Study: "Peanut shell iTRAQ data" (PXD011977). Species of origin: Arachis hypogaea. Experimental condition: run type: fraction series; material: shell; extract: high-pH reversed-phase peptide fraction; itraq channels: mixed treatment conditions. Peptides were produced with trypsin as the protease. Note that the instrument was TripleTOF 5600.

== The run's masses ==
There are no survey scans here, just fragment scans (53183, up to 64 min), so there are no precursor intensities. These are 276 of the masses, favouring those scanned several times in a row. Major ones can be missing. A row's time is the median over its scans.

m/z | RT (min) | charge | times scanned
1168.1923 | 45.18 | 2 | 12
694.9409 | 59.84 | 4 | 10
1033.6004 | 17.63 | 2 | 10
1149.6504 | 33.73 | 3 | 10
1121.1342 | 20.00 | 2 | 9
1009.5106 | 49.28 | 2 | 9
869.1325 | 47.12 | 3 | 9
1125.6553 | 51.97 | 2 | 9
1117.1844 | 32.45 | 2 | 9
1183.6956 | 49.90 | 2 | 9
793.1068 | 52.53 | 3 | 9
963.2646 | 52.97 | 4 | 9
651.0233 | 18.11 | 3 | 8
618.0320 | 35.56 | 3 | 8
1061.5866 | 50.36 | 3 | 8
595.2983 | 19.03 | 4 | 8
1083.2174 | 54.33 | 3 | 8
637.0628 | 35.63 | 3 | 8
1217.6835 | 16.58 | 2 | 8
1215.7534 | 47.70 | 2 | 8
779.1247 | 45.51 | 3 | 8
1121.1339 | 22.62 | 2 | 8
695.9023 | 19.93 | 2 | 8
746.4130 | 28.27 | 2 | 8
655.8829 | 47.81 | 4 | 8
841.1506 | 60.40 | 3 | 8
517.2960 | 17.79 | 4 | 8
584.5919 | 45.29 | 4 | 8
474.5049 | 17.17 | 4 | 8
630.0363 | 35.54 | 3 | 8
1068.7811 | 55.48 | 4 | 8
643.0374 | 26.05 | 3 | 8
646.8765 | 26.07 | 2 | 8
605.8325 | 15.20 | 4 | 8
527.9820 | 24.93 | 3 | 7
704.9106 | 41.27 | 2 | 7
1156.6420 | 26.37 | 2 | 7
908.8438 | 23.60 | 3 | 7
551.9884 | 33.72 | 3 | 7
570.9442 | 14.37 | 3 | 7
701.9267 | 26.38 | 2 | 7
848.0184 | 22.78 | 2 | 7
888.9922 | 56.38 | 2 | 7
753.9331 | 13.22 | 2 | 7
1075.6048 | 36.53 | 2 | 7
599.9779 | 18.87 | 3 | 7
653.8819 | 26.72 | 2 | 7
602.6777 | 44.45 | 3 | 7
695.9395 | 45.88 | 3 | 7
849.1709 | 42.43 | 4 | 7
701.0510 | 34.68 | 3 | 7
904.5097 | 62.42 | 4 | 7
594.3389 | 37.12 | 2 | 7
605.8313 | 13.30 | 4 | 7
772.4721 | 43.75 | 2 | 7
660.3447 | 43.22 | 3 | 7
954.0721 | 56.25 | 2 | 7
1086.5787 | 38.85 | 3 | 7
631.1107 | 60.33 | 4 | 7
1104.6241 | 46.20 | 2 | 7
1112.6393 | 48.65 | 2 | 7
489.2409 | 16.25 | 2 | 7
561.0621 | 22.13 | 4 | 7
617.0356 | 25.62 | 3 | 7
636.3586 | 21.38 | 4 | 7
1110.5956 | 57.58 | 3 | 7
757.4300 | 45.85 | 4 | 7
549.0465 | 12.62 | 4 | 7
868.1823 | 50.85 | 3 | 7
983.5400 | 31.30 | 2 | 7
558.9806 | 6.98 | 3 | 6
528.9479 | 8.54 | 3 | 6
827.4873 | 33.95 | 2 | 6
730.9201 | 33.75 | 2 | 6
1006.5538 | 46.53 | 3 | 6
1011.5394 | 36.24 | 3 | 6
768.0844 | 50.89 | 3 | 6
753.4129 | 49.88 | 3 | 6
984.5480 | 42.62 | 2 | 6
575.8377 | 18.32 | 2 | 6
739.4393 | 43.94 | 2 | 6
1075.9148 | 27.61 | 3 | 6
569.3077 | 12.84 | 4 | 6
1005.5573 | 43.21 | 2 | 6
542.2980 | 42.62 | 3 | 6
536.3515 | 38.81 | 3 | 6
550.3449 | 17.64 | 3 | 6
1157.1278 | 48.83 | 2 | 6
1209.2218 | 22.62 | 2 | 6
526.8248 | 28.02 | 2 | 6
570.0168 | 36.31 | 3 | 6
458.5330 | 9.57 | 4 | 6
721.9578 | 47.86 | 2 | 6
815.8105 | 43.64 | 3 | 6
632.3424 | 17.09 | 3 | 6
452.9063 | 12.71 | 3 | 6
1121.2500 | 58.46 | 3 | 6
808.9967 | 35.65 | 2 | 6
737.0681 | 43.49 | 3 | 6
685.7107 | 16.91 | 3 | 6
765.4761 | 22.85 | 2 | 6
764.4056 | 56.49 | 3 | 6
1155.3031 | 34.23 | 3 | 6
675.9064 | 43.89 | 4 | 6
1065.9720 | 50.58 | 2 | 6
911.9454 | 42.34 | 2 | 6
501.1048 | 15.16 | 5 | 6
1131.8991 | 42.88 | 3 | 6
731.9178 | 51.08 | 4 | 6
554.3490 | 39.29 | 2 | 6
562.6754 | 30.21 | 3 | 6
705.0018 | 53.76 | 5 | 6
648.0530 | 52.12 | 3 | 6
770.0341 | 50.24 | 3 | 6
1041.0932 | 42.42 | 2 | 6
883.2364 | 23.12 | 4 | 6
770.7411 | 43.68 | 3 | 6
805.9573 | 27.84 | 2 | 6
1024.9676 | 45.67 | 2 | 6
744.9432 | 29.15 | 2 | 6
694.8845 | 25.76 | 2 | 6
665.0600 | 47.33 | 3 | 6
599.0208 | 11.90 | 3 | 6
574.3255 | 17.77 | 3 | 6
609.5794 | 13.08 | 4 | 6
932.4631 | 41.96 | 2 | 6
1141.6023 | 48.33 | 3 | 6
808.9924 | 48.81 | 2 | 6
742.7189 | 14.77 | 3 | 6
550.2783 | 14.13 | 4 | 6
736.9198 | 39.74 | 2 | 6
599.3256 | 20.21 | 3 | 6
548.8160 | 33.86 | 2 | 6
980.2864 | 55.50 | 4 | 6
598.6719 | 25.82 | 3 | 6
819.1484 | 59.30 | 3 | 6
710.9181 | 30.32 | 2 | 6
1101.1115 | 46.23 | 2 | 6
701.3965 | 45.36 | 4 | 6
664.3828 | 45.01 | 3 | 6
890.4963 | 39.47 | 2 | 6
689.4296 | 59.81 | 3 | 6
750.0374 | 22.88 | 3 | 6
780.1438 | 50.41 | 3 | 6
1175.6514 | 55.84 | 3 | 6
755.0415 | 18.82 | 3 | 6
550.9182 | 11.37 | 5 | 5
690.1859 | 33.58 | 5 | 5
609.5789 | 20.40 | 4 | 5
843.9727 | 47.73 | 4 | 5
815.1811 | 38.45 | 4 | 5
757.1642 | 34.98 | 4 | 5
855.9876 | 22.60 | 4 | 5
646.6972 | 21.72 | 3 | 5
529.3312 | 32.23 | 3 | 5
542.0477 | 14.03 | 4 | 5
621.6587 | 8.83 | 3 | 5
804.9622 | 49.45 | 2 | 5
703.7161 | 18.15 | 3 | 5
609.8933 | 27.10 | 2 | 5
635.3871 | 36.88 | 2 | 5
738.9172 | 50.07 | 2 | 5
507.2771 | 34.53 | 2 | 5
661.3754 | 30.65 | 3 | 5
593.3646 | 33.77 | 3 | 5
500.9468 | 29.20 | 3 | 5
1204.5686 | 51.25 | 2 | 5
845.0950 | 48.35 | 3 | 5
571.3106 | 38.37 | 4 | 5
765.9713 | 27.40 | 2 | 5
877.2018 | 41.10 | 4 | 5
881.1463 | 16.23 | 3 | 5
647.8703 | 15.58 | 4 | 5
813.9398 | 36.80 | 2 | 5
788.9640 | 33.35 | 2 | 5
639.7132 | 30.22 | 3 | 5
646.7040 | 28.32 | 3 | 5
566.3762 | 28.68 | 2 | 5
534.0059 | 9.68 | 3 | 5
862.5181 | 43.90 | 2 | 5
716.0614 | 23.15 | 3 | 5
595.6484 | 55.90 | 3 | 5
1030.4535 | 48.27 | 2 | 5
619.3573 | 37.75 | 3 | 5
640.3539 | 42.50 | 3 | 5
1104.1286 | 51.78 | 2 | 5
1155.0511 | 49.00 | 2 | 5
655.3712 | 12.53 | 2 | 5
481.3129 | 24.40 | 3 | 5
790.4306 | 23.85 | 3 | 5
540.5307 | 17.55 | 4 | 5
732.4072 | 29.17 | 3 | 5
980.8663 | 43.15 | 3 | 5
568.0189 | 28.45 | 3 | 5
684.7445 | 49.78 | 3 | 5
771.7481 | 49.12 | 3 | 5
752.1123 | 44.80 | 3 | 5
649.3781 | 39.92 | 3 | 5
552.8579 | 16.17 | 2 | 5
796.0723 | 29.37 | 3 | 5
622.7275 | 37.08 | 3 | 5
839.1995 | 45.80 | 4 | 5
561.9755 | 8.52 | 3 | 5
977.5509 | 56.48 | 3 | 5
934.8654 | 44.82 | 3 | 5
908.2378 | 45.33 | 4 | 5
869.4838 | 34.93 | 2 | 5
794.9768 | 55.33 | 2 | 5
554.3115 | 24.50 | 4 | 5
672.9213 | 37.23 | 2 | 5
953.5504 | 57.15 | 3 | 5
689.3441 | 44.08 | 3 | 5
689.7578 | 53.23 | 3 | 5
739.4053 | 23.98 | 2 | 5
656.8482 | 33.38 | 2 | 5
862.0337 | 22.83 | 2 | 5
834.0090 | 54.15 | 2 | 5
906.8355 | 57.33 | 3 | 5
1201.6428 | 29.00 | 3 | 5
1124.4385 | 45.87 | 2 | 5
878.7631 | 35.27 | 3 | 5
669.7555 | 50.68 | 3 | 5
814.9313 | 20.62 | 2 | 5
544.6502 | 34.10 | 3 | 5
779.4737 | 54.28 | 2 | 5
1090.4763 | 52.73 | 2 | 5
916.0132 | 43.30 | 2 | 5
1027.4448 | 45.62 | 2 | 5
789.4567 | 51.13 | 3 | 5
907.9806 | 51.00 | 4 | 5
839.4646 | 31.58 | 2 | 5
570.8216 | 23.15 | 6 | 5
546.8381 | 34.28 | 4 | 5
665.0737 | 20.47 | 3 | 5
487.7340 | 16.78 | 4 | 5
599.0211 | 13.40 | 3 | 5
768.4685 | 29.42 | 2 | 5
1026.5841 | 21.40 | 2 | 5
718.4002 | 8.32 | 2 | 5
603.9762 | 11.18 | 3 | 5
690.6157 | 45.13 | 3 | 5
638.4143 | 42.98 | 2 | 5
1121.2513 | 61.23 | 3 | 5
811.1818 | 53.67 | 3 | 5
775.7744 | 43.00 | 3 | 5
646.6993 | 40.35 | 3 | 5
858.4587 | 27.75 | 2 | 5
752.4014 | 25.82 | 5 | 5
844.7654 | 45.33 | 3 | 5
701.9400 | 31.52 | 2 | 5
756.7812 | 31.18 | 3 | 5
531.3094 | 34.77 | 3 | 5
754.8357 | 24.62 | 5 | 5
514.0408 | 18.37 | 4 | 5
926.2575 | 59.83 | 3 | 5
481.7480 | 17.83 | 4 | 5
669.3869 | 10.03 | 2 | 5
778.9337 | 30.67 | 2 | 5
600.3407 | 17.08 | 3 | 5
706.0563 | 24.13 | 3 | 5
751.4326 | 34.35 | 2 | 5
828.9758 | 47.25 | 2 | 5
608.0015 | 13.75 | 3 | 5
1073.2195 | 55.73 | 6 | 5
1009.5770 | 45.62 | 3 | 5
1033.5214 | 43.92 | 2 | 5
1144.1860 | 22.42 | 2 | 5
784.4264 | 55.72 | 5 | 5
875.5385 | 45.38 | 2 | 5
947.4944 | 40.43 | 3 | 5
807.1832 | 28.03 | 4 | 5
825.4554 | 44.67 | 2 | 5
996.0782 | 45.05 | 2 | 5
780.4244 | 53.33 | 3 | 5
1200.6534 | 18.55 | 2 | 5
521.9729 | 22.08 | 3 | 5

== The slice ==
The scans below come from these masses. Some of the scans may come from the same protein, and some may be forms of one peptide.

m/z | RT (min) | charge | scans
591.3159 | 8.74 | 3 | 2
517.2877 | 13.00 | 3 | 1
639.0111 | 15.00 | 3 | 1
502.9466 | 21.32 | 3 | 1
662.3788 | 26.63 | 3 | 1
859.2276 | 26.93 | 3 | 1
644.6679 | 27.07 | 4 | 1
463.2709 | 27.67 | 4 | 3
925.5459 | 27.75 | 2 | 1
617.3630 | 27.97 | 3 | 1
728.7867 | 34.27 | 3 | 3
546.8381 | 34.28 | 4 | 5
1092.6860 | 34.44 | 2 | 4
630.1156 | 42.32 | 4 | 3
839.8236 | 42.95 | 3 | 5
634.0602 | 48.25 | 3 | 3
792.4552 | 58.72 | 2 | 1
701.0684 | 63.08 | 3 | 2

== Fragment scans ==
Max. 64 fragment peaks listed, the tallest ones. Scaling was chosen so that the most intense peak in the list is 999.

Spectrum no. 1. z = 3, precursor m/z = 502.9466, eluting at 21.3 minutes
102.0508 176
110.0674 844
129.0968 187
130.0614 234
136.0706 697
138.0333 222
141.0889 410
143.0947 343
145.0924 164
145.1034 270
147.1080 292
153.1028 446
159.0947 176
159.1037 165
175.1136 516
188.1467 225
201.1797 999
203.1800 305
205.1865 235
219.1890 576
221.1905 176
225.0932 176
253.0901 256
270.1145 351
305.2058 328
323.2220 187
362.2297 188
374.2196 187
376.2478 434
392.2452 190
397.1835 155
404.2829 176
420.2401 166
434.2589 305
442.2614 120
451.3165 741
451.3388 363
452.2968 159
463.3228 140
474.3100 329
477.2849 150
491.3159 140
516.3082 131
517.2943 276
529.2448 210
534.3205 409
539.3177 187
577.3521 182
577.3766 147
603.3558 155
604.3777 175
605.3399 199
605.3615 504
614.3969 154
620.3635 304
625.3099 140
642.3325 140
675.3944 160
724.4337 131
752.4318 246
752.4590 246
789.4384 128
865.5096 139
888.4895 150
Best candidate: [iTRAQ8plex]-ATGAFILTASHN, probability 98%
Protein: phosphoglucomutase (alpha-D-glucose-1,6-bisphosphate-dependent) (Ahy_A05g022320, A0A444Z2W0)
Peak annotations: 270.1145: y2; 529.2448: y5; 642.3325: y6; 376.2478: b1; 534.3205: b3; 605.3615: b4; 752.4318: b5; 865.5096: b6; 253.0901: y2-NH3; 625.3099: y6-NH3; 516.3082: b3-H2O; 724.4337: a5

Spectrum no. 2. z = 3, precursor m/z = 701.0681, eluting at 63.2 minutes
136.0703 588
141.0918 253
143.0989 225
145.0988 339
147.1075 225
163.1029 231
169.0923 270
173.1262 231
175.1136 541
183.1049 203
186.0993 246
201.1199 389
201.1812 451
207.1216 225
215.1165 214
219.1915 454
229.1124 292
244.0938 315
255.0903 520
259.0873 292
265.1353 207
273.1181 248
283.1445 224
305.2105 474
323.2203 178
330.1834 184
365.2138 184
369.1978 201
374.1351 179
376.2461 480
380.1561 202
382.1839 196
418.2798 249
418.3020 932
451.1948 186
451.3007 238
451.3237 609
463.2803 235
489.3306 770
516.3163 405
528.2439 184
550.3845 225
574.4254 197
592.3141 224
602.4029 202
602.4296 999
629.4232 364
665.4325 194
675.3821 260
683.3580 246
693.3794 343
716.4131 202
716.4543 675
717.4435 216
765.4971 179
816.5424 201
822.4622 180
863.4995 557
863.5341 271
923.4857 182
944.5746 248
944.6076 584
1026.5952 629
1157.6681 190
Best candidate: [iTRAQ8plex]-LALVNEMYFSIILDR, probability 90%
Protein: Succinate--CoA ligase [ADP-forming] subunit beta, mitochondrial (Ahy_A02g009260, A0A445EGP6)
Peak annotations: 516.3163: y4; 863.4995: y7; 418.3020: b1; 489.3306: b2; 602.4296: b3; 944.5746: b6; 273.1181: y2-NH3; 574.4254: a3

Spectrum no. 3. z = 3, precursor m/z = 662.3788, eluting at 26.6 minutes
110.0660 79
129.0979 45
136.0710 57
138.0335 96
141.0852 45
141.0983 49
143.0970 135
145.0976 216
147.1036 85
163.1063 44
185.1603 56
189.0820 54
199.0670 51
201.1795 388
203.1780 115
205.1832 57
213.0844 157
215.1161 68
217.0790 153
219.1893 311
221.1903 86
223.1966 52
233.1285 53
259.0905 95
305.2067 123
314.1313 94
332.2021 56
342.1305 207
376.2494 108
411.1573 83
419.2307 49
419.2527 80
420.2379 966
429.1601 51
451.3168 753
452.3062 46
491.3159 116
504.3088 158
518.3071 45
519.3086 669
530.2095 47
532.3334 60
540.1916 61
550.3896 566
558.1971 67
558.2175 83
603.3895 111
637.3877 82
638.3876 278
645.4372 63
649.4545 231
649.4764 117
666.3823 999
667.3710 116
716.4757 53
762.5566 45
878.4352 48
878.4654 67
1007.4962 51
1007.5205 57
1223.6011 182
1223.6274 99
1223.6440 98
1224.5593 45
Best candidate: [iTRAQ8plex]-DVFPN[Deamidated]ESEIVVK[iTRAQ8plex], probability 95%
Protein: Succinate--CoA ligase [ADP-forming] subunit beta, mitochondrial (Ahy_A02g009260, A0A445EGP6)
Peak annotations: 451.3168: y1; 550.3896: y2; 649.4545: y3; 420.2379: b1; 519.3086: b2; 666.3823: b3; 878.4654: b5; 1007.4962: b6; 491.3159: a2; 638.3876: a3; 342.1305: internal PN[Deamidated]E; 429.1601: internal PN[Deamidated]ES

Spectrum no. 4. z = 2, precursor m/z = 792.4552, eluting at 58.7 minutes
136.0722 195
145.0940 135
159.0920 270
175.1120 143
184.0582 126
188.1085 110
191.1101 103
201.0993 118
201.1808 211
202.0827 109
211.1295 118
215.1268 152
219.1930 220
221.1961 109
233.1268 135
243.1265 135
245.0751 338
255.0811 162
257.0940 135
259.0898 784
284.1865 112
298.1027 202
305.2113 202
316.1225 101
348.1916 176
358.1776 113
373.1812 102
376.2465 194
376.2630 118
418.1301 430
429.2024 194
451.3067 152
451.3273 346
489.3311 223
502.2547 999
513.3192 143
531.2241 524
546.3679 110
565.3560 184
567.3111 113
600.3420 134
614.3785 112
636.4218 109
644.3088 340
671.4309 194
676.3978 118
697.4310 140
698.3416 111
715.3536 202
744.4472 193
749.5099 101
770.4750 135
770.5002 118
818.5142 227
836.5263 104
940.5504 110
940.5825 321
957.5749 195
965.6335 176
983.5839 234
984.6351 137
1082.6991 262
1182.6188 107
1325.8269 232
Best candidate: [Acetyl]-MDELLAVVGYK[iTRAQ8plex], probability 90%
Protein: DELLA protein (Ahy_B03g061910, A0A444ZSE4)
Peak annotations: 614.3785: y2; 770.4750: y4; 940.5825: y6; 418.1301: b3

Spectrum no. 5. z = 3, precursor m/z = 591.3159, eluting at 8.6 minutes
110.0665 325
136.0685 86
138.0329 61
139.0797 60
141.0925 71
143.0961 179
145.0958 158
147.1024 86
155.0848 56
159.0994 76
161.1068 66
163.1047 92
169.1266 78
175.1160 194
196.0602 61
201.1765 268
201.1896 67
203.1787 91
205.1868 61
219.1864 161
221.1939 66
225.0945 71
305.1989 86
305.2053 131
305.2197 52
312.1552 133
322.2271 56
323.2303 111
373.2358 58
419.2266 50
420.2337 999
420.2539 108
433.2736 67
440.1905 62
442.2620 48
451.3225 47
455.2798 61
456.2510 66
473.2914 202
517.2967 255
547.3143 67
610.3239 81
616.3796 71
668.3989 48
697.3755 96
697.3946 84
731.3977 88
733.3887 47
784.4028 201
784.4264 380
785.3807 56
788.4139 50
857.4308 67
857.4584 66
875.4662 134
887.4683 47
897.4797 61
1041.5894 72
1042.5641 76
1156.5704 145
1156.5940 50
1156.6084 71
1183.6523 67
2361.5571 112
Best candidate: [iTRAQ8plex]-DPVDGSISSHQGIR, probability 99%
Protein: phosphoglucomutase (alpha-D-glucose-1,6-bisphosphate-dependent) (Ahy_A05g022320, A0A444Z2W0)
Peak annotations: 175.1160: y1; 473.2914: y4; 697.3755: y6; 784.4028: y7; 897.4797: y8; 1156.5704: y11; 420.2337: b1; 517.2967: b2; 731.3977: b4; 788.4139: b5; 456.2510: y4-NH3; 857.4308: b6-H2O; 312.1552: internal PVD; 440.1905: internal SSHQ

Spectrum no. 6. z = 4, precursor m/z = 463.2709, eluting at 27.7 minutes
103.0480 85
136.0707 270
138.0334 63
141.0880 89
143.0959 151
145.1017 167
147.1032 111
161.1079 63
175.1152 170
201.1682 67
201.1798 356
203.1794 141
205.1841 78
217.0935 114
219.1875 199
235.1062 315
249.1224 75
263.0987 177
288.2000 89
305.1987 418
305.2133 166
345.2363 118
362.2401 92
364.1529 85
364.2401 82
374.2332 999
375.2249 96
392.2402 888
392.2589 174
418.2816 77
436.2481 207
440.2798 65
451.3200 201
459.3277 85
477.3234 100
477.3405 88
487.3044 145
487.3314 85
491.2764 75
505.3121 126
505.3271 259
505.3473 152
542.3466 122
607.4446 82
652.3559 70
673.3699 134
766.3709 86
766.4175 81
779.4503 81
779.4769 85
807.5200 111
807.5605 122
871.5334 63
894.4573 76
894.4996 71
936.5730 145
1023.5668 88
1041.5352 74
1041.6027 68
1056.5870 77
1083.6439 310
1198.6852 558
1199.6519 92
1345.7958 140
Best candidate: [iTRAQ8plex]-SIFDFESIRK[iTRAQ8plex], probability 99%
Protein: phosphoglucomutase (alpha-D-glucose-1,6-bisphosphate-dependent) (Ahy_A05g022320, A0A444Z2W0)
Peak annotations: 451.3200: y1; 807.5200: y4; 936.5730: y5; 1083.6439: y6; 1198.6852: y7; 673.3699: y8(2+); 392.2402: b1; 505.3271: b2; 477.3405: a2; 305.2133: tag ion

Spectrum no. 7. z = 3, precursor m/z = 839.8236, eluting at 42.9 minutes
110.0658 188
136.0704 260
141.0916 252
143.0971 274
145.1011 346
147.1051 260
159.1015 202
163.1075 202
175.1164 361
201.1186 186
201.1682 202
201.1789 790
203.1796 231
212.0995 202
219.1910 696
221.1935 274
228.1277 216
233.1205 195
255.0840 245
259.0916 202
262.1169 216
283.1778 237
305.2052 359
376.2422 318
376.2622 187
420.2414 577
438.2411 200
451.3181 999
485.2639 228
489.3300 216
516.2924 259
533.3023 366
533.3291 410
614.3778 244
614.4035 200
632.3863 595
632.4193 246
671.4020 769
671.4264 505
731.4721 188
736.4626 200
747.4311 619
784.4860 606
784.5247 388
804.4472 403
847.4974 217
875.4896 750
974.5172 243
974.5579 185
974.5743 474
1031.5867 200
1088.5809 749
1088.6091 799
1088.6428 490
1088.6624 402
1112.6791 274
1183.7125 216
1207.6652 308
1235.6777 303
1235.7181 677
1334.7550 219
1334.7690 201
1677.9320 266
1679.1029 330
Best candidate: [iTRAQ8plex]-DLVN[Deamidated]GAVGGFVAGATVLGYK[iTRAQ8plex], probability 99%
Protein: Uncharacterized protein (Ahy_A06g026658, A0A444YHD0)
Peak annotations: 451.3181: y1; 614.3778: y2; 671.4020: y3; 784.4860: y4; 1112.6791: y8; 1183.7125: y9; 420.2414: b1; 533.3291: b2; 632.3863: b3; 747.4311: b4; 804.4472: b5; 875.4896: b6; 974.5579: b7; 1031.5867: b8; 1088.5809: b9; 1235.6777: b10; 1334.7550: b11

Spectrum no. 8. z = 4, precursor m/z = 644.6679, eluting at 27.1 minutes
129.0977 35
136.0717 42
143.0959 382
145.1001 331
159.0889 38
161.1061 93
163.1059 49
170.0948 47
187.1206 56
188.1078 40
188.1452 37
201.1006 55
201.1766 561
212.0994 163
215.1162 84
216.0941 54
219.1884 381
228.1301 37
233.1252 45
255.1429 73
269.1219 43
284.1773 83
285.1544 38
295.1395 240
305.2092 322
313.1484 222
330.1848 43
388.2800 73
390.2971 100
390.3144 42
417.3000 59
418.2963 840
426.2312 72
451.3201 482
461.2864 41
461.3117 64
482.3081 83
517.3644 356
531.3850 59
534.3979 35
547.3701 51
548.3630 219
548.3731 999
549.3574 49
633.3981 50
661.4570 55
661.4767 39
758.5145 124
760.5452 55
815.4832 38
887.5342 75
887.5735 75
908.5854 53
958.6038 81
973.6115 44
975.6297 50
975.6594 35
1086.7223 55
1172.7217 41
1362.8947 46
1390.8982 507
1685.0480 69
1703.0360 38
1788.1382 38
Best candidate: [iTRAQ8plex]-IVQIEAK[iTRAQ8plex]PNTLVLPK[iTRAQ8plex], probability 99%
Protein: Allergen Ara h 1, clone P41B (P43238)
Peak annotations: 451.3201: y1; 548.3731: y2; 661.4570: y3; 418.2963: b1; 517.3644: b2; 758.5145: b4; 887.5342: b5; 958.6038: b6; 1390.8982: b7; 1703.0360: b10; 1685.0480: b10-H2O; 390.2971: a1; 1362.8947: a7

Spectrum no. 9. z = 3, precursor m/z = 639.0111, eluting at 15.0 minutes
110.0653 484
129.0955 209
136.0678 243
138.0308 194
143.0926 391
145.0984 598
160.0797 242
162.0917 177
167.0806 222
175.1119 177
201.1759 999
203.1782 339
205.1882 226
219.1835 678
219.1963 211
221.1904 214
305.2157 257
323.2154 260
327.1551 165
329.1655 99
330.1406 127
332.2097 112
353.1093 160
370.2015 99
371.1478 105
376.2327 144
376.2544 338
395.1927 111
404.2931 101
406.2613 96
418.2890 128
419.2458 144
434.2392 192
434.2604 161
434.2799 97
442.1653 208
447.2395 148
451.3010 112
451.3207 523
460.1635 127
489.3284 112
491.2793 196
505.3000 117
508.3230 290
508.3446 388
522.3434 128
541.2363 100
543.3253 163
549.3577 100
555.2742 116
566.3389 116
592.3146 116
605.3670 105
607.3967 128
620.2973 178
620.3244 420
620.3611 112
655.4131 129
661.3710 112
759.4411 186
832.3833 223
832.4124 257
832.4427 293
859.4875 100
Best candidate: [iTRAQ8plex]-EGEPDLSNNFGK[iTRAQ8plex], probability 99%
Protein: Allergen Ara h 1, clone P41B (P43238)
Peak annotations: 451.3207: y1; 508.3446: y2; 655.4131: y3; 434.2604: b1; 491.2793: b2; 620.3244: b3; 832.4124: b5; 406.2613: a1; 305.2157: tag ion

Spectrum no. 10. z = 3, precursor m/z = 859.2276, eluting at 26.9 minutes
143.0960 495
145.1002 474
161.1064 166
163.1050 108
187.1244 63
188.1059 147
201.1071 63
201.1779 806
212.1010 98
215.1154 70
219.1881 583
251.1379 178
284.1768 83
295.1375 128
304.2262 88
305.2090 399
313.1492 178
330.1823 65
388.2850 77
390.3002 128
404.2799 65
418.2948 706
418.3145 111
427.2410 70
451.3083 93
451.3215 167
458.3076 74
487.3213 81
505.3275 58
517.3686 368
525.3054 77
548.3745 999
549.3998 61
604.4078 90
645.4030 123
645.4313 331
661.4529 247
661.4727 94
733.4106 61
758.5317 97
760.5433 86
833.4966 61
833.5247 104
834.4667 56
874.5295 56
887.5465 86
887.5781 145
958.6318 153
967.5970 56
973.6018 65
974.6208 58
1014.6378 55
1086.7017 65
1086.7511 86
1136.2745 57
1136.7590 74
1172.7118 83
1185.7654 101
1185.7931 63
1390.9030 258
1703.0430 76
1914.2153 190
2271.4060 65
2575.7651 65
The same neutral mass as scan 8, in a different charge state and at about the same time. Recurring here: that scan's b1, b2, b5, b7, b10, y1, y2 and y3.
Best candidate: [iTRAQ8plex]-IVQIEAK[iTRAQ8plex]PNTLVLPK[iTRAQ8plex], probability 99%
Protein: Allergen Ara h 1, clone P41B (P43238)
Peak annotations: 451.3215: y1; 548.3745: y2; 661.4529: y3; 760.5433: y4; 1185.7654: y8; 418.2948: b1; 517.3686: b2; 645.4313: b3; 887.5465: b5; 1390.9030: b7; 1703.0430: b10; 1014.6378: b13(2+); 1914.2153: y12-NH3; 390.3002: a1; 525.3054: internal PNTLV

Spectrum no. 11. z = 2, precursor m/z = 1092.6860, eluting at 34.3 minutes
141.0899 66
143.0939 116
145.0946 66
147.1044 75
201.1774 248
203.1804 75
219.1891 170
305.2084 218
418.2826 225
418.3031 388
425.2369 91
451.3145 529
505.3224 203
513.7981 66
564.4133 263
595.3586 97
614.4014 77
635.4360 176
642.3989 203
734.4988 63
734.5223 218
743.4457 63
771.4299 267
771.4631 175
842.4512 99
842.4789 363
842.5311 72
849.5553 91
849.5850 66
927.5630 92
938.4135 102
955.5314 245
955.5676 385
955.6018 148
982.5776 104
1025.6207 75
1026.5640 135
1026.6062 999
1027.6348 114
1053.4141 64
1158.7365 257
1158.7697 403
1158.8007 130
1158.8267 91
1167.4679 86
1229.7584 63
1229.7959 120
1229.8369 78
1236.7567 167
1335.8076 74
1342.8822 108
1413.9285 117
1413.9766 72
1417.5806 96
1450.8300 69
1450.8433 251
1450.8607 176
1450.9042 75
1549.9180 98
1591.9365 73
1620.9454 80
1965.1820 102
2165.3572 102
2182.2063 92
Best candidate: [iTRAQ8plex]-LSHEALAPLVDVALK[iTRAQ8plex], probability 99%
Protein: phosphoglucomutase (alpha-D-glucose-1,6-bisphosphate-dependent) (Ahy_A05g022320, A0A444Z2W0)
Peak annotations: 451.3145: y1; 564.4133: y2; 635.4360: y3; 734.4988: y4; 849.5553: y5; 1158.7365: y8; 1229.7584: y9; 1342.8822: y10; 1413.9285: y11; 418.3031: b1; 505.3224: b2; 642.3989: b3; 771.4299: b4; 842.4789: b5; 955.5676: b6; 1026.6062: b7; 513.7981: b7(2+); 1236.7567: b9; 1335.8076: b10; 1450.8300: b11; 1549.9180: b12; 1620.9454: b13; 614.4014: a3; 743.4457: a4; 927.5630: a6

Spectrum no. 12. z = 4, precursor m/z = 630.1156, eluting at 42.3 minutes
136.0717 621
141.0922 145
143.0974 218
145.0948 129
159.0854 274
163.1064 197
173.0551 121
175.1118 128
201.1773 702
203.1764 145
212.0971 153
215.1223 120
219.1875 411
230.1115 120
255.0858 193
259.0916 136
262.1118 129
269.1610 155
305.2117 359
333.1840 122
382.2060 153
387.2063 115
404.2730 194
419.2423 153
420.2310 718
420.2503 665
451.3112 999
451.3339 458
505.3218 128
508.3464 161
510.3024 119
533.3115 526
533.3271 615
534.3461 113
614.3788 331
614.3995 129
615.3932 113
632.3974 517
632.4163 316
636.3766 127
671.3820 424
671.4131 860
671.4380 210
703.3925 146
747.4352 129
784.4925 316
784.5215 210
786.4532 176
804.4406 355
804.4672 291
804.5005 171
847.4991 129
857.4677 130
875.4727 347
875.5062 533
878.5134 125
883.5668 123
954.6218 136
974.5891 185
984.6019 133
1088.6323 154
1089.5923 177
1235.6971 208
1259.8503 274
Same neutral mass as scan 7, at another charge. Recurring here: scan 7's b2, b3, b5, b6, y1, y2, y3 and y4.
Best candidate: [iTRAQ8plex]-DLVN[Deamidated]GAVGGFVAGATVLGYK[iTRAQ8plex], probability 98%
Protein: Uncharacterized protein (Ahy_A06g026658, A0A444YHD0)
Peak annotations: 451.3112: y1; 614.3788: y2; 671.4131: y3; 784.4925: y4; 883.5668: y5; 984.6019: y6; 533.3271: b2; 632.3974: b3; 804.4406: b5; 875.4727: b6; 857.4677: b6-H2O; 505.3218: a2; 305.2117: tag ion

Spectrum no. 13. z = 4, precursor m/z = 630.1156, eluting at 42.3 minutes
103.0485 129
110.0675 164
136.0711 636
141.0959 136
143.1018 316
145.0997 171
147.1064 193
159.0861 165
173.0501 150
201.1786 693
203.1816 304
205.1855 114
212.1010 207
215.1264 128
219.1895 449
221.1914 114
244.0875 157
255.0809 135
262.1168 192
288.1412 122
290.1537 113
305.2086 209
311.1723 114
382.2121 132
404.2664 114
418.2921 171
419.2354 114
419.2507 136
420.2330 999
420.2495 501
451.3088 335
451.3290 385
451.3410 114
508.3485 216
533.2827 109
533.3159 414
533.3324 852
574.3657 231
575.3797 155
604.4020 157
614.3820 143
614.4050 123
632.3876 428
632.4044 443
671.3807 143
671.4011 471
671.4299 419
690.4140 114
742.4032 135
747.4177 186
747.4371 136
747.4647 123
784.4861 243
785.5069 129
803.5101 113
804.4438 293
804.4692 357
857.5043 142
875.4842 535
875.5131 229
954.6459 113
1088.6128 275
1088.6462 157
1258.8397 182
The same precursor as scan 12 and at about the same time. Shared peaks include scan 12's b2, b3, b5, b6, y2, y3 and y4.
Best candidate: [iTRAQ8plex]-DLVN[Deamidated]GAVGGFVAGATVLGYK[iTRAQ8plex], probability 90%
Protein: Uncharacterized protein (Ahy_A06g026658, A0A444YHD0)
Peak annotations: 614.3820: y2; 671.4011: y3; 784.4861: y4; 857.5043: y15(2+); 420.2330: b1; 533.3159: b2; 632.3876: b3; 747.4177: b4; 804.4438: b5; 875.4842: b6; 604.4020: a3; 262.1168: internal GGF

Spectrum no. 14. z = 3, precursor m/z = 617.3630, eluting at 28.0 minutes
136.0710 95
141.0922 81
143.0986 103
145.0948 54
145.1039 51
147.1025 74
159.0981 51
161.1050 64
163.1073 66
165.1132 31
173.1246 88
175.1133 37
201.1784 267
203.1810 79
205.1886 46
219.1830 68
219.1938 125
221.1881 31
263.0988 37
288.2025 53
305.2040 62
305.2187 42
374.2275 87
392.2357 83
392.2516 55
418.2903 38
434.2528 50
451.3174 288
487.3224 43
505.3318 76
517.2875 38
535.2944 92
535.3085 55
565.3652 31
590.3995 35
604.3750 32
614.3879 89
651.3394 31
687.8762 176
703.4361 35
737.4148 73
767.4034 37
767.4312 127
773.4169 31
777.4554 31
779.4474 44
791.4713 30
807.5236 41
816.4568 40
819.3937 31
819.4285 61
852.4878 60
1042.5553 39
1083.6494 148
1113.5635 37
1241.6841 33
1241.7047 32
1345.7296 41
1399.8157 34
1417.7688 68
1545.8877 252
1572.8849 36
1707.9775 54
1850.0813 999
The same neutral mass as scan 6, in a different charge state and at about the same time. Recurring here: scan 6's b2, y1, y4 and y6.
Best candidate: [iTRAQ8plex]-SIFDFESIRK[iTRAQ8plex], probability 99%
Protein: phosphoglucomutase (alpha-D-glucose-1,6-bisphosphate-dependent) (Ahy_A05g022320, A0A444Z2W0)
Peak annotations: 451.3174: y1; 807.5236: y4; 1083.6494: y6; 1345.7296: y8; 392.2516: b1; 505.3318: b2; 767.4312: b4; 590.3995: y2-NH3; 487.3224: b2-H2O

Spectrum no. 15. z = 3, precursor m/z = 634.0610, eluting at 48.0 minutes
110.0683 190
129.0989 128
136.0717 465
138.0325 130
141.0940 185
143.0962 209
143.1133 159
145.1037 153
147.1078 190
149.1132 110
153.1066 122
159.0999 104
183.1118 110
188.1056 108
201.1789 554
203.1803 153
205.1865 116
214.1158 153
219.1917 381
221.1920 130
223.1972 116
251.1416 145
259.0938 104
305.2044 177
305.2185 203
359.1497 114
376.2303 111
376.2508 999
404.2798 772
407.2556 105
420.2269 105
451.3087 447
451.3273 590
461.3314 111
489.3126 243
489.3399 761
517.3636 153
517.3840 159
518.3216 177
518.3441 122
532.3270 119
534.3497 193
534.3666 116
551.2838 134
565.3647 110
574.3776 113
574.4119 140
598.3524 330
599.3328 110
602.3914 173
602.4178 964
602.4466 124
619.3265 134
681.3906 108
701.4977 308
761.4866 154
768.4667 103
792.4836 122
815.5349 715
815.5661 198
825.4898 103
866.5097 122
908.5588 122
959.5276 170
Best candidate: [iTRAQ8plex]-AILVNIFGGIM[Oxidation]K[iTRAQ8plex], probability 99%
Protein: Succinate--CoA ligase [ADP-forming] subunit beta, mitochondrial (Ahy_A02g009260, A0A445EGP6)
Peak annotations: 451.3273: y1; 598.3524: y2; 768.4667: y4; 825.4898: y5; 376.2508: b1; 489.3399: b2; 602.4178: b3; 701.4977: b4; 815.5349: b5; 376.2303: y4-NH3(2+); 761.4866: y5-CH4SO; 908.5588: y6-CH4SO; 461.3314: a2; 574.4119: a3

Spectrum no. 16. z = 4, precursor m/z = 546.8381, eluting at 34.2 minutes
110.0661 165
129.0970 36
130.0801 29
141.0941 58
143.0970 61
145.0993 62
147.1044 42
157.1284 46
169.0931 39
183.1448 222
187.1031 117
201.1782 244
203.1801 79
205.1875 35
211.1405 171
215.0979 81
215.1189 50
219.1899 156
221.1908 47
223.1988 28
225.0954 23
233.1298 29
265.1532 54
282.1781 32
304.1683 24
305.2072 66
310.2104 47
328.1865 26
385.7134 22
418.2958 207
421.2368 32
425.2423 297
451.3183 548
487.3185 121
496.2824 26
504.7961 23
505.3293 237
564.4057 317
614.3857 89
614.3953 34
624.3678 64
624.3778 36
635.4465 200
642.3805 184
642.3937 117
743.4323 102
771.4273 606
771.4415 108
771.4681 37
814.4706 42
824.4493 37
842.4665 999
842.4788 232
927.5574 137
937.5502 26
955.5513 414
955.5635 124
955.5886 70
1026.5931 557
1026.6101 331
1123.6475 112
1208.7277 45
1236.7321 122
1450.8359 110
The same neutral mass as scan 11, at another charge and at about the same time. Shared peaks include scan 11's b5, b6, b7, b9, b11, y1, y2 and y3.
Best candidate: [iTRAQ8plex]-LSHEALAPLVDVALK[iTRAQ8plex], probability 99%
Protein: phosphoglucomutase (alpha-D-glucose-1,6-bisphosphate-dependent) (Ahy_A05g022320, A0A444Z2W0)
Peak annotations: 451.3183: y1; 564.4057: y2; 635.4465: y3; 418.2958: b1; 505.3293: b2; 642.3937: b3; 771.4273: b4; 842.4665: b5; 955.5513: b6; 1026.5931: b7; 1123.6475: b8; 1236.7321: b9; 1450.8359: b11; 487.3185: b2-H2O; 624.3778: b3-H2O; 824.4493: b5-H2O; 937.5502: b6-H2O; 504.7961: b7-H2O(2+); 614.3953: a3; 814.4706: a5; 927.5574: a6; 1208.7277: a9; 328.1865: internal LVD; 425.2423: internal PLVD

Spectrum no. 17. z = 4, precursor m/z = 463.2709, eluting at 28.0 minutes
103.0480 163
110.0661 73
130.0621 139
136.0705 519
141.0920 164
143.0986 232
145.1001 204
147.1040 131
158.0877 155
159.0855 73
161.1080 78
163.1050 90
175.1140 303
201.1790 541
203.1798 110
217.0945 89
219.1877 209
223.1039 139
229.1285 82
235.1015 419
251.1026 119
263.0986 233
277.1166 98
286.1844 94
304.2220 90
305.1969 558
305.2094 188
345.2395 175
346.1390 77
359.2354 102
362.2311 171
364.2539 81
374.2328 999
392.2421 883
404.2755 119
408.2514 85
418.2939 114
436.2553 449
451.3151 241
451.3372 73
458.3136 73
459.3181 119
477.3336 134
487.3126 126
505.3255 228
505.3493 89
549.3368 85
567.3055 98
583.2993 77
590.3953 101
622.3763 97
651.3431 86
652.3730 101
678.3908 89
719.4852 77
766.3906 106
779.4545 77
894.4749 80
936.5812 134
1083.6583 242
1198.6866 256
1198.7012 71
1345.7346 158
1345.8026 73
The same precursor as scan 6 and at about the same time. Shared peaks include that scan's b1, b2, y1, y5, y6 and y7.
Best candidate: [iTRAQ8plex]-SIFDFESIRK[iTRAQ8plex], probability 99%
Protein: phosphoglucomutase (alpha-D-glucose-1,6-bisphosphate-dependent) (Ahy_A05g022320, A0A444Z2W0)
Peak annotations: 451.3151: y1; 404.2755: y4(2+); 936.5812: y5; 1083.6583: y6; 1198.6866: y7; 1345.7346: y8; 392.2421: b1; 505.3255: b2; 590.3953: y2-NH3; 487.3126: b2-H2O; 364.2539: a1; 477.3336: a2

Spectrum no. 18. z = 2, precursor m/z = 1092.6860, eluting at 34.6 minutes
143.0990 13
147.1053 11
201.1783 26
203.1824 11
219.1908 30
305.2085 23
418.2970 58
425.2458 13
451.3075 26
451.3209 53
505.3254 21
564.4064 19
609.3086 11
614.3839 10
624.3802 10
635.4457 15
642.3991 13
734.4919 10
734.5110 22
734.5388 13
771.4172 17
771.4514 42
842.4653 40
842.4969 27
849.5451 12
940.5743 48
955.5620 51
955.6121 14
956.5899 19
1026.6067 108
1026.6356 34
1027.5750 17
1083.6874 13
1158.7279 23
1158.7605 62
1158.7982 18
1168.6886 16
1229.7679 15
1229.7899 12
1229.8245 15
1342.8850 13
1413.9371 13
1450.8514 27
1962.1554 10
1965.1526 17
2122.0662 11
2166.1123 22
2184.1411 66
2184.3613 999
Same precursor as scan 11 and at about the same time. Recurring here: scan 11's y1, y2, y3, y4, y5, y8, y9 and y10.
Best candidate: [iTRAQ8plex]-LSHEALAPLVDVALK[iTRAQ8plex], probability 99%
Protein: phosphoglucomutase (alpha-D-glucose-1,6-bisphosphate-dependent) (Ahy_A05g022320, A0A444Z2W0)
Peak annotations: 451.3209: y1; 564.4064: y2; 635.4457: y3; 734.5110: y4; 849.5451: y5; 1158.7279: y8; 1229.7679: y9; 1342.8850: y10; 418.2970: b1; 505.3254: b2; 642.3991: b3; 771.4172: b4; 842.4653: b5; 955.5620: b6; 1026.6067: b7; 1450.8514: b11; 624.3802: b3-H2O; 614.3839: a3

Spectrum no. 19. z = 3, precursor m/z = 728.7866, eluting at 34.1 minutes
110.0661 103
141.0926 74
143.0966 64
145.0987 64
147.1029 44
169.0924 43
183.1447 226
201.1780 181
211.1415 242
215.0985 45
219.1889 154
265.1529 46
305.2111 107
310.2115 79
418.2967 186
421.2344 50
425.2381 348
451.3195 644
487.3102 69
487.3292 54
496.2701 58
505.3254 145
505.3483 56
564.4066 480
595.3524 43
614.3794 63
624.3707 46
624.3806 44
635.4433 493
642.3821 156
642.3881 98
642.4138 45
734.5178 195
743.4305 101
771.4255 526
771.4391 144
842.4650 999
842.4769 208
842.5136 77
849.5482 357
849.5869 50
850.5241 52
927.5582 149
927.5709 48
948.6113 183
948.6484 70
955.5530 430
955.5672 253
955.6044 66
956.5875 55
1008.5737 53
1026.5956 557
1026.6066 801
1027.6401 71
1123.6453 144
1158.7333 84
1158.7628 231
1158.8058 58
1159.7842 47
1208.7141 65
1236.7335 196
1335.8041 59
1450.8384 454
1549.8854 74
The same neutral mass as scan 16, in a different charge state and at about the same time. Shared peaks include that scan's b6, b7, b8, b9, b11, y1, y2 and y3.
Best candidate: [iTRAQ8plex]-LSHEALAPLVDVALK[iTRAQ8plex], probability 99%
Protein: phosphoglucomutase (alpha-D-glucose-1,6-bisphosphate-dependent) (Ahy_A05g022320, A0A444Z2W0)
Peak annotations: 451.3195: y1; 564.4066: y2; 635.4433: y3; 734.5178: y4; 849.5482: y5; 948.6113: y6; 1158.7333: y8; 418.2967: b1; 505.3254: b2; 642.3881: b3; 771.4255: b4; 842.4650: b5; 955.5530: b6; 1026.5956: b7; 1123.6453: b8; 1236.7335: b9; 1335.8041: b10; 1450.8384: b11; 1549.8854: b12; 487.3102: b2-H2O; 624.3806: b3-H2O; 1008.5737: b7-H2O; 927.5582: a6; 310.2115: internal PLV; 425.2381: internal PLVD; 305.2111: tag ion

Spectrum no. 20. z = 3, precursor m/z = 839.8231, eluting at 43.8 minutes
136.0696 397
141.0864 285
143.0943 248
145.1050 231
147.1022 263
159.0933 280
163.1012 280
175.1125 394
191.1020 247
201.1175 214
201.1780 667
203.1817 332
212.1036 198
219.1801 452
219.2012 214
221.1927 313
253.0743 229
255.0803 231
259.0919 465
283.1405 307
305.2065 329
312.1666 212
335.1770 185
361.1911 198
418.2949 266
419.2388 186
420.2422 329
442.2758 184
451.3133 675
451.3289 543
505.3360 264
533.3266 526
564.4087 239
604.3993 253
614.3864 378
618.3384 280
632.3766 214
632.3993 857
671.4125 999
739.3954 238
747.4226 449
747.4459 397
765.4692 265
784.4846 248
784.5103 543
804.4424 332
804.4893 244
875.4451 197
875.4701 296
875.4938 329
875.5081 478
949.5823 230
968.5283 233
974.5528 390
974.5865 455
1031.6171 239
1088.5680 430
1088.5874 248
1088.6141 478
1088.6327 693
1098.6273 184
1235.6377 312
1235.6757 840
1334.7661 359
The same precursor as scan 7. Shared peaks include that scan's b6, b7, b9, b10, y1, y2, y3 and y4.
Best candidate: [iTRAQ8plex]-DLVN[Deamidated]GAVGGFVAGATVLGYK[iTRAQ8plex], probability 99%
Protein: Uncharacterized protein (Ahy_A06g026658, A0A444YHD0)
Peak annotations: 451.3133: y1; 614.3864: y2; 671.4125: y3; 784.4846: y4; 442.2758: y5(2+); 420.2422: b1; 533.3266: b2; 632.3993: b3; 747.4226: b4; 804.4424: b5; 875.4701: b6; 974.5528: b7; 1088.5874: b9; 1235.6757: b10; 505.3360: a2; 604.3993: a3; 361.1911: internal VGGF

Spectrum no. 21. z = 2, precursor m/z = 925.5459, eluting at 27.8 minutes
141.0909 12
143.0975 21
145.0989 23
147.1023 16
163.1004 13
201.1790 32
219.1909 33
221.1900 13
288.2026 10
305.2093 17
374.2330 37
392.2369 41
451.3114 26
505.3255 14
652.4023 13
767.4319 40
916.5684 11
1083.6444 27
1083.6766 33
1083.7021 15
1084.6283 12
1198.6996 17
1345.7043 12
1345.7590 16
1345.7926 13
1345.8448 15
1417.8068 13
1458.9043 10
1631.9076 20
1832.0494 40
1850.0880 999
Same neutral mass as scan 14, at another charge and at about the same time. Shared peaks include that scan's b2, b4, y1, y6 and y8.
Best candidate: [iTRAQ8plex]-SIFDFESIRK[iTRAQ8plex], probability 90%
Protein: phosphoglucomutase (alpha-D-glucose-1,6-bisphosphate-dependent) (Ahy_A05g022320, A0A444Z2W0)
Peak annotations: 451.3114: y1; 1083.6444: y6; 1345.7590: y8; 392.2369: b1; 505.3255: b2; 652.4023: b3; 767.4319: b4; 305.2093: tag ion

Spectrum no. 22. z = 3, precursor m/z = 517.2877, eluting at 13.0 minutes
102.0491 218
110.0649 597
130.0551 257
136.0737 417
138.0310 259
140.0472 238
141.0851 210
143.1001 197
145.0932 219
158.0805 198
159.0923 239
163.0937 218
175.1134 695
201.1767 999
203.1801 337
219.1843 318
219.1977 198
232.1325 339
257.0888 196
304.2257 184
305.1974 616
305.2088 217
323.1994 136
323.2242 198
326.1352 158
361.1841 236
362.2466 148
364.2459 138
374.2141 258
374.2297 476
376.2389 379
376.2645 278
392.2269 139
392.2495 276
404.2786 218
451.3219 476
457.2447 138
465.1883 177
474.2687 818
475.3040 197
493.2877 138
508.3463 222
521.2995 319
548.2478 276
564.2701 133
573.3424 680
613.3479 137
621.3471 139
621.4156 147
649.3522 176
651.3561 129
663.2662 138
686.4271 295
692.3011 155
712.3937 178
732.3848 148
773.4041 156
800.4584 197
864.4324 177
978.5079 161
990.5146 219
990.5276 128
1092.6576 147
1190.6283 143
Best candidate: [iTRAQ8plex]-SEQTNLVLEGR, probability 99%
Protein: Chitinase domain-containing protein 1 (Ahy_A06g027656, A0A445CPD8)
Peak annotations: 361.1841: y3; 474.2687: y4; 573.3424: y5; 686.4271: y6; 800.4584: y7; 392.2495: b1; 521.2995: b2; 649.3522: b3; 864.4324: b5; 457.2447: y4-NH3; 392.2269: y7-NH3(2+); 732.3848: b4-H2O; 364.2459: a1; 493.2877: a2; 621.3471: a3

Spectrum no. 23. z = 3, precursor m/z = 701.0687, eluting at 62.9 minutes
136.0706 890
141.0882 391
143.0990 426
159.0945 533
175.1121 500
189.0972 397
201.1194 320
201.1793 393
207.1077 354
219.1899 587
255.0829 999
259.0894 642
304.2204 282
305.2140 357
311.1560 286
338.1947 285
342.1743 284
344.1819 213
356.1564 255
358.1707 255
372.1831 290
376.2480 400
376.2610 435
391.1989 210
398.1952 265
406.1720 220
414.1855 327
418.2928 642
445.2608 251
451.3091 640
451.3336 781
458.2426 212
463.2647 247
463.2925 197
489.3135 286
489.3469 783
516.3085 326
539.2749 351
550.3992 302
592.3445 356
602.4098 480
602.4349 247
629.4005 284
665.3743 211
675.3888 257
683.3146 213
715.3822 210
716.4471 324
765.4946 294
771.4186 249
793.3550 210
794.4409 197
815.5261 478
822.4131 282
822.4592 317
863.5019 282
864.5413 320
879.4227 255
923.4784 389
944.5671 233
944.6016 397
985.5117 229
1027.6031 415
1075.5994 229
The same precursor as scan 2 and at about the same time. The peaks in common include scan 2's b1, b6, y4 and y7.
Best candidate: [iTRAQ8plex]-LALVNEMYFSIILDR, probability 90%
Protein: Succinate--CoA ligase [ADP-forming] subunit beta, mitochondrial (Ahy_A02g009260, A0A445EGP6)
Peak annotations: 516.3085: y4; 629.4005: y5; 863.5019: y7; 418.2928: b1; 602.4098: b3; 815.5261: b5; 944.5671: b6; 1075.5994: b7

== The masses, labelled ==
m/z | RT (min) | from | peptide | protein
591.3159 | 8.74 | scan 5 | [iTRAQ8plex]-DPVDGSISSHQGIR | phosphoglucomutase (alpha-D-glucose-1,6-bisphosphate-dependent) (A0A444Z2W0)
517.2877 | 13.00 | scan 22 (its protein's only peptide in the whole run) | [iTRAQ8plex]-SEQTNLVLEGR | Chitinase domain-containing protein 1 (A0A445CPD8) (rests on one peptide)
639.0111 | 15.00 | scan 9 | [iTRAQ8plex]-EGEPDLSNNFGK[iTRAQ8plex] | Allergen Ara h 1, clone P41B (P43238)
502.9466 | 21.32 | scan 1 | [iTRAQ8plex]-ATGAFILTASHN | phosphoglucomutase (alpha-D-glucose-1,6-bisphosphate-dependent) (A0A444Z2W0)
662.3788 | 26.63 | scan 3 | [iTRAQ8plex]-DVFPN[Deamidated]ESEIVVK[iTRAQ8plex] | Succinate--CoA ligase [ADP-forming] subunit beta, mitochondrial (A0A445EGP6)
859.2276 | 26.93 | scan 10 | [iTRAQ8plex]-IVQIEAK[iTRAQ8plex]PNTLVLPK[iTRAQ8plex] | Allergen Ara h 1, clone P41B (P43238)
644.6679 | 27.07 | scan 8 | [iTRAQ8plex]-IVQIEAK[iTRAQ8plex]PNTLVLPK[iTRAQ8plex] | Allergen Ara h 1, clone P41B (P43238)
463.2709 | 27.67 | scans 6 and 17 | [iTRAQ8plex]-SIFDFESIRK[iTRAQ8plex] | phosphoglucomutase (alpha-D-glucose-1,6-bisphosphate-dependent) (A0A444Z2W0)
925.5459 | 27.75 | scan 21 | [iTRAQ8plex]-SIFDFESIRK[iTRAQ8plex] | phosphoglucomutase (alpha-D-glucose-1,6-bisphosphate-dependent) (A0A444Z2W0)
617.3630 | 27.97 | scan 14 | [iTRAQ8plex]-SIFDFESIRK[iTRAQ8plex] | phosphoglucomutase (alpha-D-glucose-1,6-bisphosphate-dependent) (A0A444Z2W0)
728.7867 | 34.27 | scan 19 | [iTRAQ8plex]-LSHEALAPLVDVALK[iTRAQ8plex] | phosphoglucomutase (alpha-D-glucose-1,6-bisphosphate-dependent) (A0A444Z2W0)
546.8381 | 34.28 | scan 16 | [iTRAQ8plex]-LSHEALAPLVDVALK[iTRAQ8plex] | phosphoglucomutase (alpha-D-glucose-1,6-bisphosphate-dependent) (A0A444Z2W0)
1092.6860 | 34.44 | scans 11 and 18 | [iTRAQ8plex]-LSHEALAPLVDVALK[iTRAQ8plex] | phosphoglucomutase (alpha-D-glucose-1,6-bisphosphate-dependent) (A0A444Z2W0)
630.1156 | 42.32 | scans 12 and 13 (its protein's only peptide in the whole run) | [iTRAQ8plex]-DLVN[Deamidated]GAVGGFVAGATVLGYK[iTRAQ8plex] | Uncharacterized protein (A0A444YHD0) (rests on one peptide)
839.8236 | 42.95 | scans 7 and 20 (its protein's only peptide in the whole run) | [iTRAQ8plex]-DLVN[Deamidated]GAVGGFVAGATVLGYK[iTRAQ8plex] | Uncharacterized protein (A0A444YHD0) (rests on one peptide)
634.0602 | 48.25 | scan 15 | [iTRAQ8plex]-AILVNIFGGIM[Oxidation]K[iTRAQ8plex] | Succinate--CoA ligase [ADP-forming] subunit beta, mitochondrial (A0A445EGP6)
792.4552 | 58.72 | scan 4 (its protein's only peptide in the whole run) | [Acetyl]-MDELLAVVGYK[iTRAQ8plex] | DELLA protein (A0A444ZSE4) (rests on one peptide)
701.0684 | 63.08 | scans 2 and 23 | [iTRAQ8plex]-LALVNEMYFSIILDR | Succinate--CoA ligase [ADP-forming] subunit beta, mitochondrial (A0A445EGP6)

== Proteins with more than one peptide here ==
- Scans 1, 5, 6, 11, 14, 16, 17, 18, 19 and 21: 4 peptides of phosphoglucomutase (alpha-D-glucose-1,6-bisphosphate-dependent) (Ahy_A05g022320, A0A444Z2W0). These scans cover residues 115-126, 207-216, 498-511 and 551-565 of its 582 residues.
- Scans 2, 3, 15 and 23: 3 peptides of Succinate--CoA ligase [ADP-forming] subunit beta, mitochondrial (Ahy_A02g009260, A0A445EGP6). These scans cover residues 64-75, 137-151 and 348-359 of its 421 residues.
- Scans 8, 9 and 10: 2 peptides of Allergen Ara h 1, clone P41B (P43238). These scans cover residues 214-228 and 402-413 of its 626 residues.